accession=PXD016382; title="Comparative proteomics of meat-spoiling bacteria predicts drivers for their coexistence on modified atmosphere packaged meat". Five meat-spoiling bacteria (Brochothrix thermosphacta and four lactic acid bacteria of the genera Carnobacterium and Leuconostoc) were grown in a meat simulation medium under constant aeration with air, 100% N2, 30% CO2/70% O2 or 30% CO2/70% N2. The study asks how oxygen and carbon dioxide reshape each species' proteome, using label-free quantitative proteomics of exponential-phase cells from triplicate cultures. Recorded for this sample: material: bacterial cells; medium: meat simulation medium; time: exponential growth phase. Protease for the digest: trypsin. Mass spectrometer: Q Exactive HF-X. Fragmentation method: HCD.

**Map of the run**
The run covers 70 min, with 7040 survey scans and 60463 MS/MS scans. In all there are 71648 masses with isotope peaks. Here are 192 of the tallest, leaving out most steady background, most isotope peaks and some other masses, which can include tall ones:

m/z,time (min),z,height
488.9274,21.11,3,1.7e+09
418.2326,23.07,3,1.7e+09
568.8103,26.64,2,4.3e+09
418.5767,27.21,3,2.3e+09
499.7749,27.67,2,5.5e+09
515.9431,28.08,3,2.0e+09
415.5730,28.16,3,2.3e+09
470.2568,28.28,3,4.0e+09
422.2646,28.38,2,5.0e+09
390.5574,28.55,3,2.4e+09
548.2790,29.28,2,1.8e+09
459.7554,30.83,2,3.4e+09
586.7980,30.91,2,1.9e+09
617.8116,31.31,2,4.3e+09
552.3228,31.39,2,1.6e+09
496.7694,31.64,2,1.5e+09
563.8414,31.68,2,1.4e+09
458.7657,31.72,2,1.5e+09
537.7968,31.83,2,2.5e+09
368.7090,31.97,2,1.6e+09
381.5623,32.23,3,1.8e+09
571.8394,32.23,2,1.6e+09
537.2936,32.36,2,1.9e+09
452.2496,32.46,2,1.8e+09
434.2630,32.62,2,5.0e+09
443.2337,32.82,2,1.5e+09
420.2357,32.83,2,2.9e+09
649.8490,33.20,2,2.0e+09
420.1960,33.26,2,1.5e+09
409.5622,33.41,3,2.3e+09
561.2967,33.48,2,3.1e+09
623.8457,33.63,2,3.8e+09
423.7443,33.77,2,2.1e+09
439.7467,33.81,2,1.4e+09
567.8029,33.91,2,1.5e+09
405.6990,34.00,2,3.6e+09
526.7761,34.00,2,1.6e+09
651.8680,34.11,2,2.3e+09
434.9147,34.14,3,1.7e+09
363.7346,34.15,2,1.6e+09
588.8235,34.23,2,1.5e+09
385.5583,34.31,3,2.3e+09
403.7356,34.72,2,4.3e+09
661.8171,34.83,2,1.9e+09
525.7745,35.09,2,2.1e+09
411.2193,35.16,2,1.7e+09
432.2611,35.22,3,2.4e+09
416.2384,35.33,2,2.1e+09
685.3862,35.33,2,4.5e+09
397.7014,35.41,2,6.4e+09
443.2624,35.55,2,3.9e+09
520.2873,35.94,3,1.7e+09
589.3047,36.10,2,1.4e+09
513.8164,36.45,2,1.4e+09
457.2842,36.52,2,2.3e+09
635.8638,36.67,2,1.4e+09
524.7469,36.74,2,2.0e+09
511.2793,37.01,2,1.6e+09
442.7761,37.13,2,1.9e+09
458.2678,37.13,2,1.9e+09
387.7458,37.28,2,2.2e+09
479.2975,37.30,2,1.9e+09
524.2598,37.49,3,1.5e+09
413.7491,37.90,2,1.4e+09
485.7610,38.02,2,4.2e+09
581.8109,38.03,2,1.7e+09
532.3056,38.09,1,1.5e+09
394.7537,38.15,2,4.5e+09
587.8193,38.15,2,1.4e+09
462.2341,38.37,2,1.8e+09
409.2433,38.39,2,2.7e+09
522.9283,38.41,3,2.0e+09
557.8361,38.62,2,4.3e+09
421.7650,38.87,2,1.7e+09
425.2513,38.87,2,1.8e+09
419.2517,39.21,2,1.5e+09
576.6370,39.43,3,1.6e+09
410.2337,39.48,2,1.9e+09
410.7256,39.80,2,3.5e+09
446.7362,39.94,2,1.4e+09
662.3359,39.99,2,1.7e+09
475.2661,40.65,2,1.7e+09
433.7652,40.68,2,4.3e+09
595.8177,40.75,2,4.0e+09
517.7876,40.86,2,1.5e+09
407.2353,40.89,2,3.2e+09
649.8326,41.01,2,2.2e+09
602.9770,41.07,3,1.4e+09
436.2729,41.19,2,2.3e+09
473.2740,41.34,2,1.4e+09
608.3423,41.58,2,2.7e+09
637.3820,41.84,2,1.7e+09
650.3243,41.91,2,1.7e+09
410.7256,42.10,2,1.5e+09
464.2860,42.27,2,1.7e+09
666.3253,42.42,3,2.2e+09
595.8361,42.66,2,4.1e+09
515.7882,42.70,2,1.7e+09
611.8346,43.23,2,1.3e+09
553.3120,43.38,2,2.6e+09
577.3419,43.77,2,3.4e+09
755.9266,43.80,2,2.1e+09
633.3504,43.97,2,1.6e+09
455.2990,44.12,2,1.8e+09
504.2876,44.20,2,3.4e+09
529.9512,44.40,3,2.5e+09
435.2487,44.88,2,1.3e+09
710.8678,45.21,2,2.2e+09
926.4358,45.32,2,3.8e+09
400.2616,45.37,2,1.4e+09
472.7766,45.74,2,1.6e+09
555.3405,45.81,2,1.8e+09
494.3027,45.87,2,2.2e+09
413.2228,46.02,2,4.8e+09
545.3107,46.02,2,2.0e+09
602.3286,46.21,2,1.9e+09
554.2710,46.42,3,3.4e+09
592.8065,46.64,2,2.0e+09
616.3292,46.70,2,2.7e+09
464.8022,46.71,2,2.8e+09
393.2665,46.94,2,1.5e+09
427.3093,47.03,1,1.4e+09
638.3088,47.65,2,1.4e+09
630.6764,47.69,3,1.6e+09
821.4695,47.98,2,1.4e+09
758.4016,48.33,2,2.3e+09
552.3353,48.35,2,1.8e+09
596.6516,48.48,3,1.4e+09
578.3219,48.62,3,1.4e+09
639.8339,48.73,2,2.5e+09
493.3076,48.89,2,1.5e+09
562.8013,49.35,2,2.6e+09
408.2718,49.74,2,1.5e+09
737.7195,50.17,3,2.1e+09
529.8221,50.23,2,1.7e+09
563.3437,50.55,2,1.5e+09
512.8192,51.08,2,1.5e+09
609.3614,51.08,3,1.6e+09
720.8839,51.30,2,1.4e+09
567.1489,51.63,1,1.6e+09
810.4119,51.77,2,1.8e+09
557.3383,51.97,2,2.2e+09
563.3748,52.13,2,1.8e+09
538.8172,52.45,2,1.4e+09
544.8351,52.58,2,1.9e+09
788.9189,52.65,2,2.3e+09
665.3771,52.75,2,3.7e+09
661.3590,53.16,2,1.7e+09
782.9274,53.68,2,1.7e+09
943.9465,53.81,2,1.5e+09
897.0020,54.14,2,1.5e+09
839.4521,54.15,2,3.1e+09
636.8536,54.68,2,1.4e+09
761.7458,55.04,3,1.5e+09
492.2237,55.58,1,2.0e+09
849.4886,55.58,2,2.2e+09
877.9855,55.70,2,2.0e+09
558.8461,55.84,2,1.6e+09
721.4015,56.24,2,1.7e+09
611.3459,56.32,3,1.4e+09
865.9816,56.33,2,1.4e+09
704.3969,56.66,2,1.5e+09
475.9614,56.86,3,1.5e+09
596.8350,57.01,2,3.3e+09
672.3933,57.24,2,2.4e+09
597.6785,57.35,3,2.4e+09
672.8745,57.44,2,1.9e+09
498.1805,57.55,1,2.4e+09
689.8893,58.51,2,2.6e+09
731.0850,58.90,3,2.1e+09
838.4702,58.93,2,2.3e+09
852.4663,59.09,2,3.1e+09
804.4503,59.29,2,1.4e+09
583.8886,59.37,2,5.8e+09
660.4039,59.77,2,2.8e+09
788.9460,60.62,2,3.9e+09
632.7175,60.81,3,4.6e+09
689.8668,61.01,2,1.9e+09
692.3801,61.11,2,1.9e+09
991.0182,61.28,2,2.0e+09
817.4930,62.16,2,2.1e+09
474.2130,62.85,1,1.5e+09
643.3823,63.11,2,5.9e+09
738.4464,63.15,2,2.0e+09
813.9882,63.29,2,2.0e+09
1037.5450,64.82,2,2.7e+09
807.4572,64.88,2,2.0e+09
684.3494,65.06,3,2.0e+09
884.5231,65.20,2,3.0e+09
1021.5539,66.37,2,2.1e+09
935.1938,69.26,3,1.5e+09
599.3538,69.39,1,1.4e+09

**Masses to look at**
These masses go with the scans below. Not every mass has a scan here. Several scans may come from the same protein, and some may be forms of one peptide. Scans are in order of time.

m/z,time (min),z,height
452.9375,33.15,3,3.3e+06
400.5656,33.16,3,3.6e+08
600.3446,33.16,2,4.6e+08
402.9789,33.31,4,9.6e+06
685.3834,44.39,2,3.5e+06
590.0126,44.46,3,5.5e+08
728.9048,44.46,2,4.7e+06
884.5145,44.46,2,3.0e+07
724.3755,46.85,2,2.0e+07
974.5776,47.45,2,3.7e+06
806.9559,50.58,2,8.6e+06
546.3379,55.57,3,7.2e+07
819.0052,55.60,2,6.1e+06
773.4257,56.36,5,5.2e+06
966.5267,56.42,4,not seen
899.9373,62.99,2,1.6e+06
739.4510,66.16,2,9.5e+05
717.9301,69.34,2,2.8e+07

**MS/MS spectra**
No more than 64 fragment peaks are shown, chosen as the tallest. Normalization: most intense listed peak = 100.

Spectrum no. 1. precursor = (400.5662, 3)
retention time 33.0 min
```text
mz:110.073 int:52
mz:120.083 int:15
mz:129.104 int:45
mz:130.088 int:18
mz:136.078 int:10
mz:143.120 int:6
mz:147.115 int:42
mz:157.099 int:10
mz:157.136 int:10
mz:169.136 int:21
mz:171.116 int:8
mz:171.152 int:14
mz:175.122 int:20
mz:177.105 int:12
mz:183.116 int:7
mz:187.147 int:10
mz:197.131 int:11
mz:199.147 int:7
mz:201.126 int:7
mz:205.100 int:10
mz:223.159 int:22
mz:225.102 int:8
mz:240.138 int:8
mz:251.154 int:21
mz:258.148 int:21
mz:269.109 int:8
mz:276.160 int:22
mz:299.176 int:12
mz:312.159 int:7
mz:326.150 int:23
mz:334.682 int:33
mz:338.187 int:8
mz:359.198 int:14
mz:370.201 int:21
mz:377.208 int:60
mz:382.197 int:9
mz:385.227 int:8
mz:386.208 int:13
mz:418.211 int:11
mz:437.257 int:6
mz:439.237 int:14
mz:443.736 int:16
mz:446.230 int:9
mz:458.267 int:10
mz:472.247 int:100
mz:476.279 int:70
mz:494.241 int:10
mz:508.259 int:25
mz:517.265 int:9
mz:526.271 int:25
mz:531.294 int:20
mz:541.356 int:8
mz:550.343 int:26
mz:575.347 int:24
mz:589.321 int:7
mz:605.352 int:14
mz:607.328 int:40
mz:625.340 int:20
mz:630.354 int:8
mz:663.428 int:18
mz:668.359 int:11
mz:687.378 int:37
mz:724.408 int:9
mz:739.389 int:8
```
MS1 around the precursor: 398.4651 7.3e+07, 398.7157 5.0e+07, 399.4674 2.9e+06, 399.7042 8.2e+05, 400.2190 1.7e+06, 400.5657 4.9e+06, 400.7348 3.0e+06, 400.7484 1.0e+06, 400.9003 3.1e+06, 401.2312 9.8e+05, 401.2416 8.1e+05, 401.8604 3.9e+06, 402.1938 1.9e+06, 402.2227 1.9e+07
Fragment annotation:
147.115 y1
276.160 y2
377.208 y3
476.279 y4
575.347 y5
326.150 b3
439.237 b4
526.271 b5
625.340 b6
724.408 b7
129.104 y1-H2O
130.088 y1-NH3
258.148 y2-H2O
359.198 y3-H2O
458.267 y4-H2O
508.259 b5-H2O
607.328 b6-H2O
171.152 int VV-CO
183.116 int IS-H2O
199.147 int VV
201.126 int IS
223.159 int HI-CO
225.102 int SH
251.154 int HI
338.187 int SHI
437.257 int HISV
110.073 imm H
First choice: TSHISVVVTEK
Reliability: confident, 99%
Source protein: Large ribosomal subunit protein uL22 (rplV, A0A1D2LCI4)
Likely interfering peptide: IGLASPDK (2+, m/z 400.74): b2 171.116, y4 446.230, y5 517.265, y6 630.354, y7 687.378

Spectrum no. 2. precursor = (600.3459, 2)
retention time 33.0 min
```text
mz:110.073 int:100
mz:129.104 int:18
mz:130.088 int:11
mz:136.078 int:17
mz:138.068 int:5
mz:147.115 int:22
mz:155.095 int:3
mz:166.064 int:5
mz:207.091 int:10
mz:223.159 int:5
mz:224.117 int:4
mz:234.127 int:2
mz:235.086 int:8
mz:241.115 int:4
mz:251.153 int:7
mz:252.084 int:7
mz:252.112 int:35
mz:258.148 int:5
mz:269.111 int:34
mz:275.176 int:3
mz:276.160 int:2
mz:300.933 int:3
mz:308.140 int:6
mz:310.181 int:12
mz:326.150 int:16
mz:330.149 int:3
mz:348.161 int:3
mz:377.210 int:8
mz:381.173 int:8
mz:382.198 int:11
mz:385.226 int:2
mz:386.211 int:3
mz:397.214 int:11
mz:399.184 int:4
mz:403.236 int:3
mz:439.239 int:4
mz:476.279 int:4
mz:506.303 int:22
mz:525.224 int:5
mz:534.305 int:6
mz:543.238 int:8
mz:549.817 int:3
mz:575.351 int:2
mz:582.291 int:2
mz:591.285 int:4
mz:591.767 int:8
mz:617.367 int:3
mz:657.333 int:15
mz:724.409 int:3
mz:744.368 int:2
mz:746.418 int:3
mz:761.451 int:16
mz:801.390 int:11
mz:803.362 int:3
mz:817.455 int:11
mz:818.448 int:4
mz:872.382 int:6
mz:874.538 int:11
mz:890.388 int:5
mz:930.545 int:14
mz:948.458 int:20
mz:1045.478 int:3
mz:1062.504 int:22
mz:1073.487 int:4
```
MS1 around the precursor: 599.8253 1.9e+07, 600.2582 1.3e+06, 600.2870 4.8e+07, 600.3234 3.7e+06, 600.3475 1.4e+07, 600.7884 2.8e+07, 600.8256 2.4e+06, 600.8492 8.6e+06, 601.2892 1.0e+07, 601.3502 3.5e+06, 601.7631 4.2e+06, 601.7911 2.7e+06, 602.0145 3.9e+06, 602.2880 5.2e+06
The same neutral mass as scan 1, in a different charge state and at about the same time. Shared peaks include scan 1's b3, b4, b7, y1, y2, y3, y4 and y5.
Fragment annotation:
147.115 y1
276.160 y2
377.210 y3
476.279 y4
575.351 y5
761.451 y7
874.538 y8
506.303 y9++
549.817 y10++
326.150 b3
439.239 b4
724.409 b7
129.104 y1-H2O
130.088 y1-NH3
258.148 y2-H2O
308.140 b3-H2O
403.236 b8-H2O++
110.073 imm H
First choice: TSHISVVVTEK
Reliability: confident, 99%
Source protein: Large ribosomal subunit protein uL22 (rplV, A0A1D2LCI4)
Likely interfering peptide: HNFGSPYSYK (2+, m/z 600.29): b2 252.112, y2 310.181, y3 397.214, b3 399.184, b5 543.238, y5 657.333, y6 744.368, y7 801.390, b7 803.362, b8 890.388, y8 948.458, y9 1062.504

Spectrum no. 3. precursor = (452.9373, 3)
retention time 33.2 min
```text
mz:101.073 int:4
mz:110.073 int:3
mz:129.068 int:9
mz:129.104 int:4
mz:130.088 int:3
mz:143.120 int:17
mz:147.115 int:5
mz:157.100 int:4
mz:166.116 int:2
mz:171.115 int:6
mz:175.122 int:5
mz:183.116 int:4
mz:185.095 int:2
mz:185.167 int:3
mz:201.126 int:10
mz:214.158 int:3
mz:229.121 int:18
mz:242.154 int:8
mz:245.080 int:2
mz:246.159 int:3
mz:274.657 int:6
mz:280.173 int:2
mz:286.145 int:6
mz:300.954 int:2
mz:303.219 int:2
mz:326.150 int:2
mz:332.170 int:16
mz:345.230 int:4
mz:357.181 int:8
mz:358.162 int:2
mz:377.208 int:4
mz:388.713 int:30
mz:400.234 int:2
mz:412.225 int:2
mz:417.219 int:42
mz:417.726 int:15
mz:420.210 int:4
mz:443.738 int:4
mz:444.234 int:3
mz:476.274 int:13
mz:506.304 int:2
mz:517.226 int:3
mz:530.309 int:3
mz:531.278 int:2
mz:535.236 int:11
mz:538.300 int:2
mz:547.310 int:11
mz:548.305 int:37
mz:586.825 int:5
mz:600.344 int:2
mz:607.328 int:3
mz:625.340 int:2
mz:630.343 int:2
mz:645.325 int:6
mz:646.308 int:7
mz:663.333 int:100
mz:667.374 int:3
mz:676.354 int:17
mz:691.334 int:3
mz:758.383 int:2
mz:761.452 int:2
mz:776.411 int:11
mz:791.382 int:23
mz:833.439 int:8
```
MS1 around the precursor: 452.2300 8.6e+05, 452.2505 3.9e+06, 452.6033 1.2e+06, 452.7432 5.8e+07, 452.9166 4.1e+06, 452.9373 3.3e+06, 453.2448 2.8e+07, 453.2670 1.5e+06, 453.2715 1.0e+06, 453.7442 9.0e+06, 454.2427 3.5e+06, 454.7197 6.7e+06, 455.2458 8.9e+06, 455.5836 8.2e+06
Fragment annotation:
147.115 y1
377.208 y3
476.274 y4
761.452 y7
506.304 y9++
600.344 y11++
129.104 y1-H2O
130.088 y1-NH3
110.073 imm H
First choice: RTSHISVVVTEK with an M+1 precursor
Reliability: possible, 55%
Source protein: Large ribosomal subunit protein uL22 (rplV, A0A1D2LCI4), if the peptide is right

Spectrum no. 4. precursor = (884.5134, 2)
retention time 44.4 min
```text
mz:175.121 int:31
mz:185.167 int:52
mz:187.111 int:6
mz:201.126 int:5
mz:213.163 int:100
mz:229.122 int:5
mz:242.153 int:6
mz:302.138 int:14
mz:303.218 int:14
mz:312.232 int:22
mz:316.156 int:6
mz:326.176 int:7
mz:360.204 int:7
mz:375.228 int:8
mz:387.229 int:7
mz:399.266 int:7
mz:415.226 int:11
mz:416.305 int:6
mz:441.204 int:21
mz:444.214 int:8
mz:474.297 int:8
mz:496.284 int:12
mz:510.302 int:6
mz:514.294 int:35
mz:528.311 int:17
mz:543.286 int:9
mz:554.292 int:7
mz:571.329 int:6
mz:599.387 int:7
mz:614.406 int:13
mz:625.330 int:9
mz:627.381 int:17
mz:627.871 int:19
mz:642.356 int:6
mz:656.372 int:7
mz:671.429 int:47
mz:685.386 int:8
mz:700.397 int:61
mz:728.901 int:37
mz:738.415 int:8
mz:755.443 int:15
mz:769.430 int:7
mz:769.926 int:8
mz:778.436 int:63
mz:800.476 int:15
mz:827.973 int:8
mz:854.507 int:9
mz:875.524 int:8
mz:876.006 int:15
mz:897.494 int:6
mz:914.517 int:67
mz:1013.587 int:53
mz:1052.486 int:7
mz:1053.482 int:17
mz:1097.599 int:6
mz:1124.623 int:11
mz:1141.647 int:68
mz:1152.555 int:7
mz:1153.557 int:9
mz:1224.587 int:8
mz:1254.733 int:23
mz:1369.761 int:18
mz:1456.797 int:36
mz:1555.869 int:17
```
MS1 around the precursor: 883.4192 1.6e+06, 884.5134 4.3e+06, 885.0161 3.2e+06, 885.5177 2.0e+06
Fragment annotation:
175.121 y1
303.218 y2
416.305 y3
614.406 y5
671.429 y6
800.476 y7
914.517 y8
1013.587 y9
1141.647 y10
571.329 y10++
1254.733 y11
627.871 y11++
1369.761 y12
685.386 y12++
1456.797 y13
728.901 y13++
1555.869 y14
778.436 y14++
827.973 y15++
213.163 b2
312.232 b3
399.266 b4
514.294 b5
627.381 b6
755.443 b7
854.507 b8
1097.599 b10
897.494 y8-NH3
1124.623 y10-NH3
769.430 y14-H2O++
769.926 y14-NH3++
496.284 b5-H2O
738.415 b7-NH3
185.167 a2
599.387 a6
876.006 precursor-NH3++
187.111 int VS
201.126 int DI-CO
229.122 int DI
242.153 int IQ
302.138 int VSD
316.156 int SDI
415.226 int VSDI
444.214 int SDIQ
First choice: LVVSDIQVNEGPTLKR
Reliability: confident, 99%
Source protein: Large ribosomal subunit protein uL22 (rplV, A0A1D2LCI4)

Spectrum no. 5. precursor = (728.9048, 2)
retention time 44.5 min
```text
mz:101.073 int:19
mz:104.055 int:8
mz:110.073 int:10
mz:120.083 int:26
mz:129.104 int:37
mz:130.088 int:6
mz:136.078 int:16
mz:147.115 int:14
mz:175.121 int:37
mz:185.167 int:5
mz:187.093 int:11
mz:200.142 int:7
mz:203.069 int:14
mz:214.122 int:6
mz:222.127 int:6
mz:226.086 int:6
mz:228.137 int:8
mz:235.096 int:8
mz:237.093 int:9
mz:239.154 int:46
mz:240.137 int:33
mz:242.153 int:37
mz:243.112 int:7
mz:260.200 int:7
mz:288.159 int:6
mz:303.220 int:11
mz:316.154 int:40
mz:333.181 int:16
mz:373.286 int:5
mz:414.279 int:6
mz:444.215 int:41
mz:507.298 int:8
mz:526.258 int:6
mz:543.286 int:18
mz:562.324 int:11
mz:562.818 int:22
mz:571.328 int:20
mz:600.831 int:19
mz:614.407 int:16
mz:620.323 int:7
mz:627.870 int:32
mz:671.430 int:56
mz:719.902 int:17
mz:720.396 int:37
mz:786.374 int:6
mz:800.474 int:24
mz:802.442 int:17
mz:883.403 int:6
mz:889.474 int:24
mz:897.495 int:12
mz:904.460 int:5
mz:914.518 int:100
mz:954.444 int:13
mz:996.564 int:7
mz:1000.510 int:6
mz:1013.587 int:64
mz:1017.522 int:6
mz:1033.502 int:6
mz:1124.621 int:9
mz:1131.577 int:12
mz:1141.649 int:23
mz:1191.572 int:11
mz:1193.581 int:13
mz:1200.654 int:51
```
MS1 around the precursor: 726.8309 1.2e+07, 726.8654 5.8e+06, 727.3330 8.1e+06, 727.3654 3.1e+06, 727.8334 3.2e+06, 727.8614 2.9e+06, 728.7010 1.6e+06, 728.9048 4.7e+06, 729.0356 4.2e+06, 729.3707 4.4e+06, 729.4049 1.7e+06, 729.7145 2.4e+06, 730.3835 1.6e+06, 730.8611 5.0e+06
Relative to scan 4, this peptide measures about 311.22 Da lighter. The two peak together, so the shorter may have broken off the longer in the ion source. The peaks in common include that scan's y5, y6, y7, y8, y9, y10, y10++ and y11++. Shifted by that mass: that scan's b6 to 316.154 (b3 here), b7 to 444.215 (b4 here), b8 to 543.286 (b5 here), b10 to 786.374 (b7 here).
Fragment annotation:
175.121 y1
303.220 y2
614.407 y5
671.430 y6
800.474 y7
914.518 y8
1013.587 y9
507.298 y9++
1141.649 y10
571.328 y10++
627.870 y11++
203.069 b2
316.154 b3
444.215 b4
543.286 b5
786.374 b7
897.495 y8-NH3
996.564 y9-NH3
1124.621 y10-NH3
562.324 y10-H2O++
562.818 y10-NH3++
526.258 b5-NH3
288.159 a3
719.902 precursor-H2O++
200.142 int QV-CO
214.122 int VN
228.137 int QV
242.153 int IQ
101.073 imm Q
First choice: SDIQVNEGPTLKR
Reliability: confident, 99%
Source protein: Large ribosomal subunit protein uL22 (rplV, A0A1D2LCI4)

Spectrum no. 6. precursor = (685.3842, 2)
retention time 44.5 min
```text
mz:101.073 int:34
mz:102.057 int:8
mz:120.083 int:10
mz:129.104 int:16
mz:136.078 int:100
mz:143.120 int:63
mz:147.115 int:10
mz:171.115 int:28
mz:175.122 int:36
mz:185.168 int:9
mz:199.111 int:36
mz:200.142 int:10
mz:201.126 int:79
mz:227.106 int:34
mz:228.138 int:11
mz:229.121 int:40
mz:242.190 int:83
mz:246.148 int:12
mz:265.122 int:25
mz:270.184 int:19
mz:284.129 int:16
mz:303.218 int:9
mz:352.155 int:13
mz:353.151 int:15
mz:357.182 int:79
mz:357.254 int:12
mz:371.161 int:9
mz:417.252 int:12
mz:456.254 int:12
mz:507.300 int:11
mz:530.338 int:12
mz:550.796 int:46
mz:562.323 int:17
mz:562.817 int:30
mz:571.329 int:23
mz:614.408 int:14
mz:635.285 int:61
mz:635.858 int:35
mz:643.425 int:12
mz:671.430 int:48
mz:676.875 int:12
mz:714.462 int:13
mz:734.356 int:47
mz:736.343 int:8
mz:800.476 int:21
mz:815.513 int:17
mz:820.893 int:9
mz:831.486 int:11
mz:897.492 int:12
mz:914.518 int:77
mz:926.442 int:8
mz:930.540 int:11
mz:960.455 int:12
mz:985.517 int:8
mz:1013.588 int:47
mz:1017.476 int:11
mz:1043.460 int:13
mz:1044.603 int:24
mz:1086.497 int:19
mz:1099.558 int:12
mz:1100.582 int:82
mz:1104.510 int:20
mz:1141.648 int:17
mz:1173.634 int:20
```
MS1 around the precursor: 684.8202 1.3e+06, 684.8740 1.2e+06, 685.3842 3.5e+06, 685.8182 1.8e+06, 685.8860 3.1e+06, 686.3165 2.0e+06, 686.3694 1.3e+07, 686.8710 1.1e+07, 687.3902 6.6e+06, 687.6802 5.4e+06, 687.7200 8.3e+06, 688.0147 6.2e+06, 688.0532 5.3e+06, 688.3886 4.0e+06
Against scan 5, the neutral mass is about 87.04 Da lighter. Recurring here: that scan's y5, y6, y7, y8, y9, y9++, y10 and y10++. Shifted by that mass: scan 5's b4 to 357.182 (b3 here), b5 to 456.254 (b4 here).
Fragment annotation:
175.122 y1
303.218 y2
614.408 y5
671.430 y6
800.476 y7
914.518 y8
1013.588 y9
507.300 y9++
1141.648 y10
571.329 y10++
229.121 b2
357.182 b3
456.254 b4
897.492 y8-NH3
562.323 y10-H2O++
562.817 y10-NH3++
201.126 a2
676.875 precursor-NH3++
284.129 int EGP
101.073 imm Q
102.057 imm E
First choice: DIQVNEGPTLKR
Reliability: confident, 99%
Source protein: Large ribosomal subunit protein uL22 (rplV, A0A1D2LCI4)

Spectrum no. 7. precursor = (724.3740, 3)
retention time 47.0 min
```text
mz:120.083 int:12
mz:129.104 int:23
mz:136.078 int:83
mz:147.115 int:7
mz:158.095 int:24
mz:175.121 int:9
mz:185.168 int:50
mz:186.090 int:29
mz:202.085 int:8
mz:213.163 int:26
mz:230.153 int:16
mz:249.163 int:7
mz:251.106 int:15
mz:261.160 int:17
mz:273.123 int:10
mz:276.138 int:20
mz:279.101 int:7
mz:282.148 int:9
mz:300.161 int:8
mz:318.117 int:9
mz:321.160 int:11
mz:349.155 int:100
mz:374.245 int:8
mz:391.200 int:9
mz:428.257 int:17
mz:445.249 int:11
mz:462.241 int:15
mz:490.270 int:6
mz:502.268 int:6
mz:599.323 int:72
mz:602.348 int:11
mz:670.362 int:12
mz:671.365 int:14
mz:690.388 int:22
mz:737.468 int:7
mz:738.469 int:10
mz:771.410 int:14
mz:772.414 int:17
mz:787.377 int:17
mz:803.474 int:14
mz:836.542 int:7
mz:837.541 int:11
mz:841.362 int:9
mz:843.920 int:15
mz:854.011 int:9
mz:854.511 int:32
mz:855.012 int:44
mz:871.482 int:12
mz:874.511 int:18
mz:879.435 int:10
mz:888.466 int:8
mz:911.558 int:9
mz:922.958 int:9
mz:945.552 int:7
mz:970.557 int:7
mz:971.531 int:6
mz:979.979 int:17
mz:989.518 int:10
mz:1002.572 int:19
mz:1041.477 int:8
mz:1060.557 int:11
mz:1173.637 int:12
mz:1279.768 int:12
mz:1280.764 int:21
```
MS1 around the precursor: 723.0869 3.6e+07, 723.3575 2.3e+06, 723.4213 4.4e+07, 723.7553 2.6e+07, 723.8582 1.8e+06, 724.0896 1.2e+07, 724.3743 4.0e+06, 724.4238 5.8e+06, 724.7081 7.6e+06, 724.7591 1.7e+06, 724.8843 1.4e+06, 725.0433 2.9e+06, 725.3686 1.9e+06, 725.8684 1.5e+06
Fragment annotation:
147.115 y1
261.160 y2
374.245 y3
787.377 y13++
843.920 y14++
879.435 y15++
922.958 y16++
979.979 y17++
213.163 b2
129.104 y1-H2O
185.168 a2
273.123 int NSA
136.078 imm Y
First choice: VLNSAIANAEH[+57.0215]NYDLDINK
Reliability: possible, 50%
Not ruled out: VLNSAIANAE[+57.0215]HNYDLDINK, unlikely, 5%; VLNSAIANAEHNYDLD[+57.0215]INK, unlikely, 5%; VLNSAIANAEHNYD[+57.0215]LDINK, unlikely, 5%
Positional isomers that this scan does not fully resolve.
Source protein: Large ribosomal subunit protein uL22 (rplV, A0A1D2LCI4), if the peptide is right

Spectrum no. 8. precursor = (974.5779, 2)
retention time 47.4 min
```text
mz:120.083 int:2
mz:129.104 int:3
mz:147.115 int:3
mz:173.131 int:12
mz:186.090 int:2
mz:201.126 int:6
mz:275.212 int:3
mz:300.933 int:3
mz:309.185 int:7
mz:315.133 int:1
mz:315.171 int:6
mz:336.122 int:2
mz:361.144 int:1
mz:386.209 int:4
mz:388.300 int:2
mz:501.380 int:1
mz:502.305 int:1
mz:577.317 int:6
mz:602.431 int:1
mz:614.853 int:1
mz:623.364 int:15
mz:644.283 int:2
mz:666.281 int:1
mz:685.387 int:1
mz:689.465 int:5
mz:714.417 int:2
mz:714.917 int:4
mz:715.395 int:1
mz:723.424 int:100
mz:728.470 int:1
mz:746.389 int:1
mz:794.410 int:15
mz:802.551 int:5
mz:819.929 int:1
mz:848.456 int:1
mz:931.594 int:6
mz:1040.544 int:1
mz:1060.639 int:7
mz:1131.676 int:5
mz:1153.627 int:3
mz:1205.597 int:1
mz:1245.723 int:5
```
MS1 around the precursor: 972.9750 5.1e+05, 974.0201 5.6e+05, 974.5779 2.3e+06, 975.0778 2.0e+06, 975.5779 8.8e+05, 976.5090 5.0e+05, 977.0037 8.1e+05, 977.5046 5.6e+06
Fragment annotation: none made
First choice: no reliable match

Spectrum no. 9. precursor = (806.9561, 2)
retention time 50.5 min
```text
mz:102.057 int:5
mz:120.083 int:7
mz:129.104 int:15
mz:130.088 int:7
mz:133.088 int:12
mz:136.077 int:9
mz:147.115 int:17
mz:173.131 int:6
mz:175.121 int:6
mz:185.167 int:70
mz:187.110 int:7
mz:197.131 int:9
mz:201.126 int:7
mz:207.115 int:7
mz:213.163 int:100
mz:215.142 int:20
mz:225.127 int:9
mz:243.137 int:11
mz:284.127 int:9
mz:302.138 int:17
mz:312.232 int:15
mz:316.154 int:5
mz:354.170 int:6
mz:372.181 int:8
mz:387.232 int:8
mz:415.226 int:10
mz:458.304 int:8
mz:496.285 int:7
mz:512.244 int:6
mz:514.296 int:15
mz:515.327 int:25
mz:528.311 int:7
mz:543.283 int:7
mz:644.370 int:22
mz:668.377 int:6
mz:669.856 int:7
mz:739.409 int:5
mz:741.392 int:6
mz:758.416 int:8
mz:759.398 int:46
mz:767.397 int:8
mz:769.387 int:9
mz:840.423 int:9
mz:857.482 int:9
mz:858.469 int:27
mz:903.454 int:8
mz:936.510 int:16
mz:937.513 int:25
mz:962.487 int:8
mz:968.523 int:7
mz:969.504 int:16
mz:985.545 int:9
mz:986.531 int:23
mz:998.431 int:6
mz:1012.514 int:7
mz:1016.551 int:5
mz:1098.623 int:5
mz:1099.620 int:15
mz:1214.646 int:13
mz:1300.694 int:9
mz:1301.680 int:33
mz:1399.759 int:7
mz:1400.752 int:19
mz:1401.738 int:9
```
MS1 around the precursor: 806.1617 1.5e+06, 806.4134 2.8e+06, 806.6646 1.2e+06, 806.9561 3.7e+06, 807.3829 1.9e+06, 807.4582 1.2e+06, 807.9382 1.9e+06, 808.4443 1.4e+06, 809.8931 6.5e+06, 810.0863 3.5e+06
Relative to scan 4, this peptide measures about 155.11 Da lighter. The peaks in common include scan 4's b2, b3 and b5. Shifted by that mass: that scan's y8 to 759.398 (y7 here), y9 to 858.469 (y8 here), y10 to 986.531 (y9 here), y11 to 1099.620 (y10 here), y12 to 1214.646 (y11 here).
Fragment annotation:
147.115 y1
458.304 y4
515.327 y5
644.370 y6
759.398 y7
858.469 y8
986.531 y9
1099.620 y10
1214.646 y11
1301.680 y12
1400.752 y13
213.163 b2
312.232 b3
514.296 b5
129.104 y1-H2O
130.088 y1-NH3
741.392 y7-H2O
968.523 y9-H2O
969.504 y9-NH3
496.285 b5-H2O
185.167 a2
187.110 int VS
197.131 int TL-H2O
215.142 int TL
284.127 int EGP
302.138 int VSD
316.154 int SDI
415.226 int VSDI
102.057 imm E
First choice: LVVSDIQVN[+0.9840]EGPTLK
Reliability: confident, 98%
Source protein: Large ribosomal subunit protein uL22 (rplV, A0A1D2LCI4)

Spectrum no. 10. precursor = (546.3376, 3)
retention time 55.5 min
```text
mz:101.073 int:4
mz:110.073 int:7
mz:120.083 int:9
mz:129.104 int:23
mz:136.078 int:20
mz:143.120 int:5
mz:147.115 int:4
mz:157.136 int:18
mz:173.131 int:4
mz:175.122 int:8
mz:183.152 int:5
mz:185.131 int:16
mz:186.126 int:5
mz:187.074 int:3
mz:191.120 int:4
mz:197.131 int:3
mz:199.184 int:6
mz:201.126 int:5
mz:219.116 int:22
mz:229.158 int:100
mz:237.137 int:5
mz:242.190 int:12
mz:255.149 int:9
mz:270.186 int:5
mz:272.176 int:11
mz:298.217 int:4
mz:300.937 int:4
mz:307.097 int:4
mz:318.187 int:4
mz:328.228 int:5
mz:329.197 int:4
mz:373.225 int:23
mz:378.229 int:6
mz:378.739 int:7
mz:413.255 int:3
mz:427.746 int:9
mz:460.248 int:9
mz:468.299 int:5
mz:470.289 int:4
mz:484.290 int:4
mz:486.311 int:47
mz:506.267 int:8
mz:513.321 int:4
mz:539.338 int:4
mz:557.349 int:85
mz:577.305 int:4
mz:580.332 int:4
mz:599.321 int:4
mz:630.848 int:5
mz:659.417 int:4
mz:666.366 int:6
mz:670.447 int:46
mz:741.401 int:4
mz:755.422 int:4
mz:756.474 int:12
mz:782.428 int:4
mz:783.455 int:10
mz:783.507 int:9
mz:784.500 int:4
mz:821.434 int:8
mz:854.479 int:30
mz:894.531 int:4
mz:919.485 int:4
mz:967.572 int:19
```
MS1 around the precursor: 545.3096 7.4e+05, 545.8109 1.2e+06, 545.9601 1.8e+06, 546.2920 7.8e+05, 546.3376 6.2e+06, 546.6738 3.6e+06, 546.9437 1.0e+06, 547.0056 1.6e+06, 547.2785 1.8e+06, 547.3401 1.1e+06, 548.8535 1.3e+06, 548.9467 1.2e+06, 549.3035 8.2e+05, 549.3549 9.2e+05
Fragment annotation:
175.122 y1
272.176 y2
373.225 y3
486.311 y4
557.349 y5
186.126 b2
413.255 b4
599.321 b6
783.455 b8
854.479 b9
427.746 b9++
967.572 b10
484.290 b10++
255.149 y2-NH3
468.299 y4-H2O
539.338 y5-H2O
298.217 int IAI
101.073 imm Q
First choice: GKQVGEAIAILALTPR
Reliability: confident, 99%
Source protein: Large ribosomal subunit protein uL22 (rplV, A0A1D2LCI4)

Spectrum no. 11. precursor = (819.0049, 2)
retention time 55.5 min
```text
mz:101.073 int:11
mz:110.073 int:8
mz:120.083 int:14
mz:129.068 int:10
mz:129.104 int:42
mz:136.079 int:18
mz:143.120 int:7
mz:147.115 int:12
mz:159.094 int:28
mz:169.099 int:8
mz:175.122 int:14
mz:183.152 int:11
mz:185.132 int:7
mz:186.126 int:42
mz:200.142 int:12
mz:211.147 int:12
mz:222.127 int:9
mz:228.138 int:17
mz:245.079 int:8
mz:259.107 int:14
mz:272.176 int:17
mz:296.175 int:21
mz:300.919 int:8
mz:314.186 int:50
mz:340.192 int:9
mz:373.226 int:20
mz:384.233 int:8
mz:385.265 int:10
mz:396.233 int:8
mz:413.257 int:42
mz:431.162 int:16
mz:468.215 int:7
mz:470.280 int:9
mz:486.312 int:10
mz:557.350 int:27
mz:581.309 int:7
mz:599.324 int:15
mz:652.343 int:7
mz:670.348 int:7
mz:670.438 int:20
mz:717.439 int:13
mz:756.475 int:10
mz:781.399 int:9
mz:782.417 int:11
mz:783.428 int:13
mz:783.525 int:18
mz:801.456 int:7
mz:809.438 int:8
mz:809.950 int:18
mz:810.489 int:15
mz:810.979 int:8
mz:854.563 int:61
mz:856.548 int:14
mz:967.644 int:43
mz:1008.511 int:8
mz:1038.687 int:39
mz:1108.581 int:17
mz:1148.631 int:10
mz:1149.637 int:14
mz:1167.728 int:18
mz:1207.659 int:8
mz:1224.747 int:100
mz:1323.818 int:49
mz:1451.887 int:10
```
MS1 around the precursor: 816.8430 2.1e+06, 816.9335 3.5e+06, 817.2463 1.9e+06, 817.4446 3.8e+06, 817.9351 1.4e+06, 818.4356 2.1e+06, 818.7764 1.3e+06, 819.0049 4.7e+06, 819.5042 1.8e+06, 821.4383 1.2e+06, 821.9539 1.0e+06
The same neutral mass as scan 10, at another charge and at about the same time. Shared peaks include scan 10's b2, b4, b6, y1, y2, y3, y4 and y5.
Fragment annotation:
175.122 y1
272.176 y2
373.226 y3
486.312 y4
557.350 y5
670.438 y6
783.525 y7
854.563 y8
967.644 y9
1038.687 y10
1167.728 y11
1224.747 y12
1323.818 y13
1451.887 y14
186.126 b2
314.186 b3
413.257 b4
470.280 b5
599.324 b6
717.439 y14-H2O++
169.099 b2-NH3
296.175 b3-H2O
396.233 b4-NH3
581.309 b6-H2O
652.343 b7-H2O
385.265 a4
810.489 precursor-NH3++
185.132 int AI
200.142 int QV-CO
228.138 int QV
101.073 imm Q
First choice: GKQVGEAIAILALTPR
Reliability: confident, 99%
Source protein: Large ribosomal subunit protein uL22 (rplV, A0A1D2LCI4)

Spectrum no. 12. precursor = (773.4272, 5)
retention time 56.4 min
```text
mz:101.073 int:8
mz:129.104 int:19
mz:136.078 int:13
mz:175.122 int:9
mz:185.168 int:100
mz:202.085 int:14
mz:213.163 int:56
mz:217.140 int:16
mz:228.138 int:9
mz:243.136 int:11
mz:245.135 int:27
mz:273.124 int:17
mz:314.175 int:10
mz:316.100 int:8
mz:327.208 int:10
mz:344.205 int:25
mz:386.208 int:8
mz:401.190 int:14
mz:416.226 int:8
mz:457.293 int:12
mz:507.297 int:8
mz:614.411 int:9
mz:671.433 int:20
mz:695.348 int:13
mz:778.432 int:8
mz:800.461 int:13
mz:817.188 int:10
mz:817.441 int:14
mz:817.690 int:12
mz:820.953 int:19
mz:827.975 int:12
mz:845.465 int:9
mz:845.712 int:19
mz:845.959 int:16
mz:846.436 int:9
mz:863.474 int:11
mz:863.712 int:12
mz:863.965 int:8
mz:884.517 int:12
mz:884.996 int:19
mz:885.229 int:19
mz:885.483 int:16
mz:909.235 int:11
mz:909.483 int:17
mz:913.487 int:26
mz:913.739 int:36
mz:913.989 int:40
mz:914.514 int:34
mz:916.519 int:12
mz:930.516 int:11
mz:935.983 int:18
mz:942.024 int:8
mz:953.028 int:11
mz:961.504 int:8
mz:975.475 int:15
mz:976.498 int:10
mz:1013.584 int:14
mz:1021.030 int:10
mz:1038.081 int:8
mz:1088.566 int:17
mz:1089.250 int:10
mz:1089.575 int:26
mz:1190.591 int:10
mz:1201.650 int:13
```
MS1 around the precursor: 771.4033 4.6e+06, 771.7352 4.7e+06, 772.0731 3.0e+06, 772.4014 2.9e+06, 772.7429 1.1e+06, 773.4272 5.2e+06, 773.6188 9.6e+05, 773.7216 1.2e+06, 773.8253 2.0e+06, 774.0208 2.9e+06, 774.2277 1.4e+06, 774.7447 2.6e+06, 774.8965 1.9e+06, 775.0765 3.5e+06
Compared with scan 4, this peptide measures about 2095.09 Da heavier. The peaks in common include scan 4's y1, y5, y6, y7, y8, y9, y14++ and y15++.
Fragment annotation:
175.122 y1
614.411 y5
671.433 y6
800.461 y7
914.514 y8
1013.584 y9
507.297 y9++
778.432 y14++
827.975 y15++
884.517 y16++
1089.250 y29+++
213.163 b2
327.208 b3
975.475 b18-H2O++
185.168 a2
273.124 int NSA
386.208 int LNSA
101.073 imm Q
136.078 imm Y
1089.575 y29+++ isotope
First choice: VLNSAIANAEHNYDLDINKLVVSDIQVNEGPTLKR
Reliability: probable, 90%
Source protein: Large ribosomal subunit protein uL22 (rplV, A0A1D2LCI4)

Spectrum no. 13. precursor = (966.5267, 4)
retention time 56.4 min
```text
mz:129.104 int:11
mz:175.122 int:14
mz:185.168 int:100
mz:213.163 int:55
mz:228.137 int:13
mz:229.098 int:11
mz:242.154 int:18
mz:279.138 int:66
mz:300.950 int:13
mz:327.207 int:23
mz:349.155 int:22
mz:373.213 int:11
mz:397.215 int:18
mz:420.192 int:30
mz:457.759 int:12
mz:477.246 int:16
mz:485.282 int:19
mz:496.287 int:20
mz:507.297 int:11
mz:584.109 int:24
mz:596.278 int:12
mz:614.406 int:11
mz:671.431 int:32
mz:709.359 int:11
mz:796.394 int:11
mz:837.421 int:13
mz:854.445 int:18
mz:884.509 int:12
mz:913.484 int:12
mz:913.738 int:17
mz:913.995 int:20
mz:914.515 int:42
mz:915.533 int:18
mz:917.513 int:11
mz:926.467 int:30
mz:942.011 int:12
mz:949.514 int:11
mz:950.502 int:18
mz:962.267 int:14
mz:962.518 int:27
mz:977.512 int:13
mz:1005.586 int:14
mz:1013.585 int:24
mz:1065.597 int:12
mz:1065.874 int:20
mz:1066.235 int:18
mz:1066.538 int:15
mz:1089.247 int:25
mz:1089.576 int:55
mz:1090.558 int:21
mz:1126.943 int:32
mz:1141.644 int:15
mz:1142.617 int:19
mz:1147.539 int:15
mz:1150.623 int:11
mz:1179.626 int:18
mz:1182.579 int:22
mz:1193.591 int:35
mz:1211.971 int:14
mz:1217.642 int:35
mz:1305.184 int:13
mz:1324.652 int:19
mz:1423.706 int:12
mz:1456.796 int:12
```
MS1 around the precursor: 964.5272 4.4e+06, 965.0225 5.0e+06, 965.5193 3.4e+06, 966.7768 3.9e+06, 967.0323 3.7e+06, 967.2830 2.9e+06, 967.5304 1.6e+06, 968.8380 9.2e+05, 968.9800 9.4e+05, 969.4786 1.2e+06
Same neutral mass as scan 12, at another charge and at about the same time. Shared peaks include that scan's y1, y5, y6, y8, y9, y9++, y16++ and y29+++.
Fragment annotation:
175.122 y1
614.406 y5
671.431 y6
914.515 y8
457.759 y8++
1013.585 y9
507.297 y9++
1141.644 y10
1456.796 y13
884.509 y16++
1005.586 y18++
1089.247 y29+++
1126.943 y30+++
1150.623 y31+++
1179.626 y32+++
1217.642 y33+++
913.484 y33++++
213.163 b2
327.207 b3
485.282 b5
1305.184 b24++
397.215 b4-NH3
185.168 a2
962.267 precursor-NH3++++
228.137 int LN
242.154 int IQ
913.738 y33++++ isotope
913.995 y33++++ 2nd isotope
962.518 precursor-NH3++++ isotope
1089.576 y29+++ isotope
First choice: VLNSAIANAEHNYDLDINKLVVSDIQVNEGPTLKR
Reliability: probable, 90%
Source protein: Large ribosomal subunit protein uL22 (rplV, A0A1D2LCI4)

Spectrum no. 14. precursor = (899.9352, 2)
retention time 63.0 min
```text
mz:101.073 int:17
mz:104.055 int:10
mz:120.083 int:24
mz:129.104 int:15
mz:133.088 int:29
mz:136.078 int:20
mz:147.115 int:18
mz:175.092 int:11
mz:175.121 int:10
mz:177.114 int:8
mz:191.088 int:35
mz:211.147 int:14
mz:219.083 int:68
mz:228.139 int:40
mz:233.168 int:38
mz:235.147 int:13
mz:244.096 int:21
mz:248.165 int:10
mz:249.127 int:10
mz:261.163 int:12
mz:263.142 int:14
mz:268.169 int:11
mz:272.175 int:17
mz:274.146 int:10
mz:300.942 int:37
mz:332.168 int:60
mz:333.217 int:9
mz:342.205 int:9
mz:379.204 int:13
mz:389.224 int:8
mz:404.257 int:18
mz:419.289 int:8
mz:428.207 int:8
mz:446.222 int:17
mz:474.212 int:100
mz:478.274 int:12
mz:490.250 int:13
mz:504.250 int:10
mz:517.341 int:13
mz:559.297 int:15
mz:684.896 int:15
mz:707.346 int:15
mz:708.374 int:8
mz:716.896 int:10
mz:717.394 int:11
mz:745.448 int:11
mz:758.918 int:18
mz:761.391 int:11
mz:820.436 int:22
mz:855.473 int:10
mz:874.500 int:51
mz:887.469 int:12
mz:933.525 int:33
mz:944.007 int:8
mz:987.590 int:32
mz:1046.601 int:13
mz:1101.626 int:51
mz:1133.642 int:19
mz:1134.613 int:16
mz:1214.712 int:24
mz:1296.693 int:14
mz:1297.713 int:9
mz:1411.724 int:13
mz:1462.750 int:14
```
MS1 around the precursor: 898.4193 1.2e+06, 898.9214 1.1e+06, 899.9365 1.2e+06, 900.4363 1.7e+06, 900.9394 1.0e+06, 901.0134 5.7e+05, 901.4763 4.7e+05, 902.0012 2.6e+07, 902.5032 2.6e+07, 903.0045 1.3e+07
Fragment annotation: none made
First choice: no peptide assigned

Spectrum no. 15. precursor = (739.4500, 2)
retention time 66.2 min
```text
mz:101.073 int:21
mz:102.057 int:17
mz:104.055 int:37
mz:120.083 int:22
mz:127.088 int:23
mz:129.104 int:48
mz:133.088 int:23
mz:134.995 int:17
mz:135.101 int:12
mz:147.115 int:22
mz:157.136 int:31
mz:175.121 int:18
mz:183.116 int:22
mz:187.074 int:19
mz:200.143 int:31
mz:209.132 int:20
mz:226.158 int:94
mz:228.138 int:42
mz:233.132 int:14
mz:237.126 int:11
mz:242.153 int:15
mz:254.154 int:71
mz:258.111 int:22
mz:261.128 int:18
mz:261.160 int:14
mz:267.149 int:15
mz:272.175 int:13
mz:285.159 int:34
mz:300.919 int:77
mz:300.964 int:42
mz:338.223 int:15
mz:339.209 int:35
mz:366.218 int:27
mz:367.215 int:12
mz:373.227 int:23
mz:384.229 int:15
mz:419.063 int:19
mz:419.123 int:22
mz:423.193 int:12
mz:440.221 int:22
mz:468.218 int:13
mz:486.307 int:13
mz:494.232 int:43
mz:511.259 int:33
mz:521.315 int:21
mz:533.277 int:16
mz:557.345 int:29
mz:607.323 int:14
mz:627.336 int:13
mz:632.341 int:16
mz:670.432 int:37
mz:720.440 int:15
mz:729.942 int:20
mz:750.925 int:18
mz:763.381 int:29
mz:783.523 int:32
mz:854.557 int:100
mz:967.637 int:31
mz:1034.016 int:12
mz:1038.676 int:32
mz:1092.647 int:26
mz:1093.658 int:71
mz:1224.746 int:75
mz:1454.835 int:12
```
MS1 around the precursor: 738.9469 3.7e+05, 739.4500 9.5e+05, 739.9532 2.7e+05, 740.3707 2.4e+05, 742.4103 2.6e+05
Relative to scan 10, this peptide measures about 159.11 Da lighter. Shared peaks include that scan's y1, y2, y3, y4 and y5. Shifted by that mass: that scan's b4 to 254.154 (b2 here), b6 to 440.221 (b4 here).
Fragment annotation:
175.121 y1
272.175 y2
373.227 y3
486.307 y4
557.345 y5
670.432 y6
783.523 y7
854.557 y8
967.637 y9
1038.676 y10
1224.746 y12
254.154 b2
440.221 b4
511.259 b5
237.126 b2-NH3
423.193 b4-NH3
494.232 b5-NH3
607.323 b6-NH3
127.088 a1
226.158 a2
258.111 int GEA
101.073 imm Q
102.057 imm E
First choice: [+26.0157]-QVGEAIAILALTPR
Reliability: likely, 75%
Source protein: Large ribosomal subunit protein uL22 (rplV, A0A1D2LCI4), if the peptide is right

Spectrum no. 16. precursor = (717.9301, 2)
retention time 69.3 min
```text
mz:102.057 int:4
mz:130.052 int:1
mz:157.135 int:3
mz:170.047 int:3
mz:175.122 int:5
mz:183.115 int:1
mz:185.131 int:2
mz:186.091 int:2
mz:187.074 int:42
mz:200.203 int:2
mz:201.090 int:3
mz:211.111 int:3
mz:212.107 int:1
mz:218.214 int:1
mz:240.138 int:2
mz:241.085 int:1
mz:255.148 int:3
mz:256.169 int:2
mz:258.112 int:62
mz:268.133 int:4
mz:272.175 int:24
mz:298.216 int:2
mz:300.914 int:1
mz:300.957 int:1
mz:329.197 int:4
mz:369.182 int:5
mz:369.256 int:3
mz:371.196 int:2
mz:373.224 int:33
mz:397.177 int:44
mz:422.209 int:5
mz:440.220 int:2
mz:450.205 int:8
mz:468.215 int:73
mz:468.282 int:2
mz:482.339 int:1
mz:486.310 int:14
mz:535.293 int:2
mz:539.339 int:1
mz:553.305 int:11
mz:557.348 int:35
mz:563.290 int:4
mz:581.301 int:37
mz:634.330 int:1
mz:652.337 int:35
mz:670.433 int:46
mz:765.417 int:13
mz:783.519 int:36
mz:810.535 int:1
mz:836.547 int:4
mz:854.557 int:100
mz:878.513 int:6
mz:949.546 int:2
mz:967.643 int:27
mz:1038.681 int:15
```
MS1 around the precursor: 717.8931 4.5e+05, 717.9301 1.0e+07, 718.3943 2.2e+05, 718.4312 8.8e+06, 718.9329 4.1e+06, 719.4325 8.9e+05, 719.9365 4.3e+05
Relative to scan 10, this peptide measures about 202.15 Da lighter. Shared peaks include scan 10's y1, y2, y3, y4 and y5. Shifted by that mass: that scan's b4 to 211.111 (b2 here), b6 to 397.177 (b4 here), b8 to 581.301 (b6 here), b9 to 652.337 (b7 here), b10 to 765.417 (b8 here).
Fragment annotation:
175.122 y1
272.175 y2
373.224 y3
486.310 y4
557.348 y5
670.433 y6
783.519 y7
854.557 y8
967.643 y9
1038.681 y10
211.111 b2
268.133 b3
397.177 b4
468.215 b5
581.301 b6
652.337 b7
765.417 b8
878.513 b9
949.546 b10
255.148 y2-NH3
539.339 y5-H2O
836.547 y8-H2O
450.205 b5-H2O
563.290 b6-H2O
634.330 b7-H2O
183.115 a2
240.138 a3
369.182 a4
440.220 a5
553.305 a6
157.135 int AI-CO
185.131 int AI
187.074 int GE
201.090 int EA
256.169 int AIA
258.112 int GEA
298.216 int IAI
369.256 int AIAI
371.196 int GEAI
102.057 imm E
First choice: [-17.0265]-QVGEAIAILALTPR
Reliability: confident, 99%
Source protein: Large ribosomal subunit protein uL22 (rplV, A0A1D2LCI4)

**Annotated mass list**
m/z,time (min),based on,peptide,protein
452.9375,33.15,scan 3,RTSHISVVVTEK with an M+1 precursor (uncertain),"rplV, if the peptide is right"
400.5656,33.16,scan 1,TSHISVVVTEK,rplV
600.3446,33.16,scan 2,TSHISVVVTEK,rplV
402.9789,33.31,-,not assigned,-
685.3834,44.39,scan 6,DIQVNEGPTLKR,rplV
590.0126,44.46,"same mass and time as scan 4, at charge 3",LVVSDIQVNEGPTLKR,rplV
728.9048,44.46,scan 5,SDIQVNEGPTLKR,rplV
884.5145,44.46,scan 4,LVVSDIQVNEGPTLKR,rplV
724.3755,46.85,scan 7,VLNSAIANAEH[+57.0215]NYDLDINK (uncertain),"rplV, if the peptide is right"
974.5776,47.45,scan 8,not assigned,-
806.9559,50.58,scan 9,LVVSDIQVN[+0.9840]EGPTLK,rplV
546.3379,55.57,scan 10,GKQVGEAIAILALTPR,rplV
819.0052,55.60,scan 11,GKQVGEAIAILALTPR,rplV
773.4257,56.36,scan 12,VLNSAIANAEHNYDLDINKLVVSDIQVNEGPTLKR,rplV
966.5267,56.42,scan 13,VLNSAIANAEHNYDLDINKLVVSDIQVNEGPTLKR,rplV
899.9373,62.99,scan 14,not assigned,-
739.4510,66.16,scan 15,[+26.0157]-QVGEAIAILALTPR (uncertain),"rplV, if the peptide is right"
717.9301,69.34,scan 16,[-17.0265]-QVGEAIAILALTPR,rplV

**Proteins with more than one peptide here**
- Scans 1, 2, 4, 5, 6, 9, 10, 11, 12, 13 and 16: 8 peptides of Large ribosomal subunit protein uL22 (rplV, A0A1D2LCI4). These scans cover residues 30-45, 54-88 and 104-114 of its 114 residues. Scans 3, 7 and 15 may belong here too.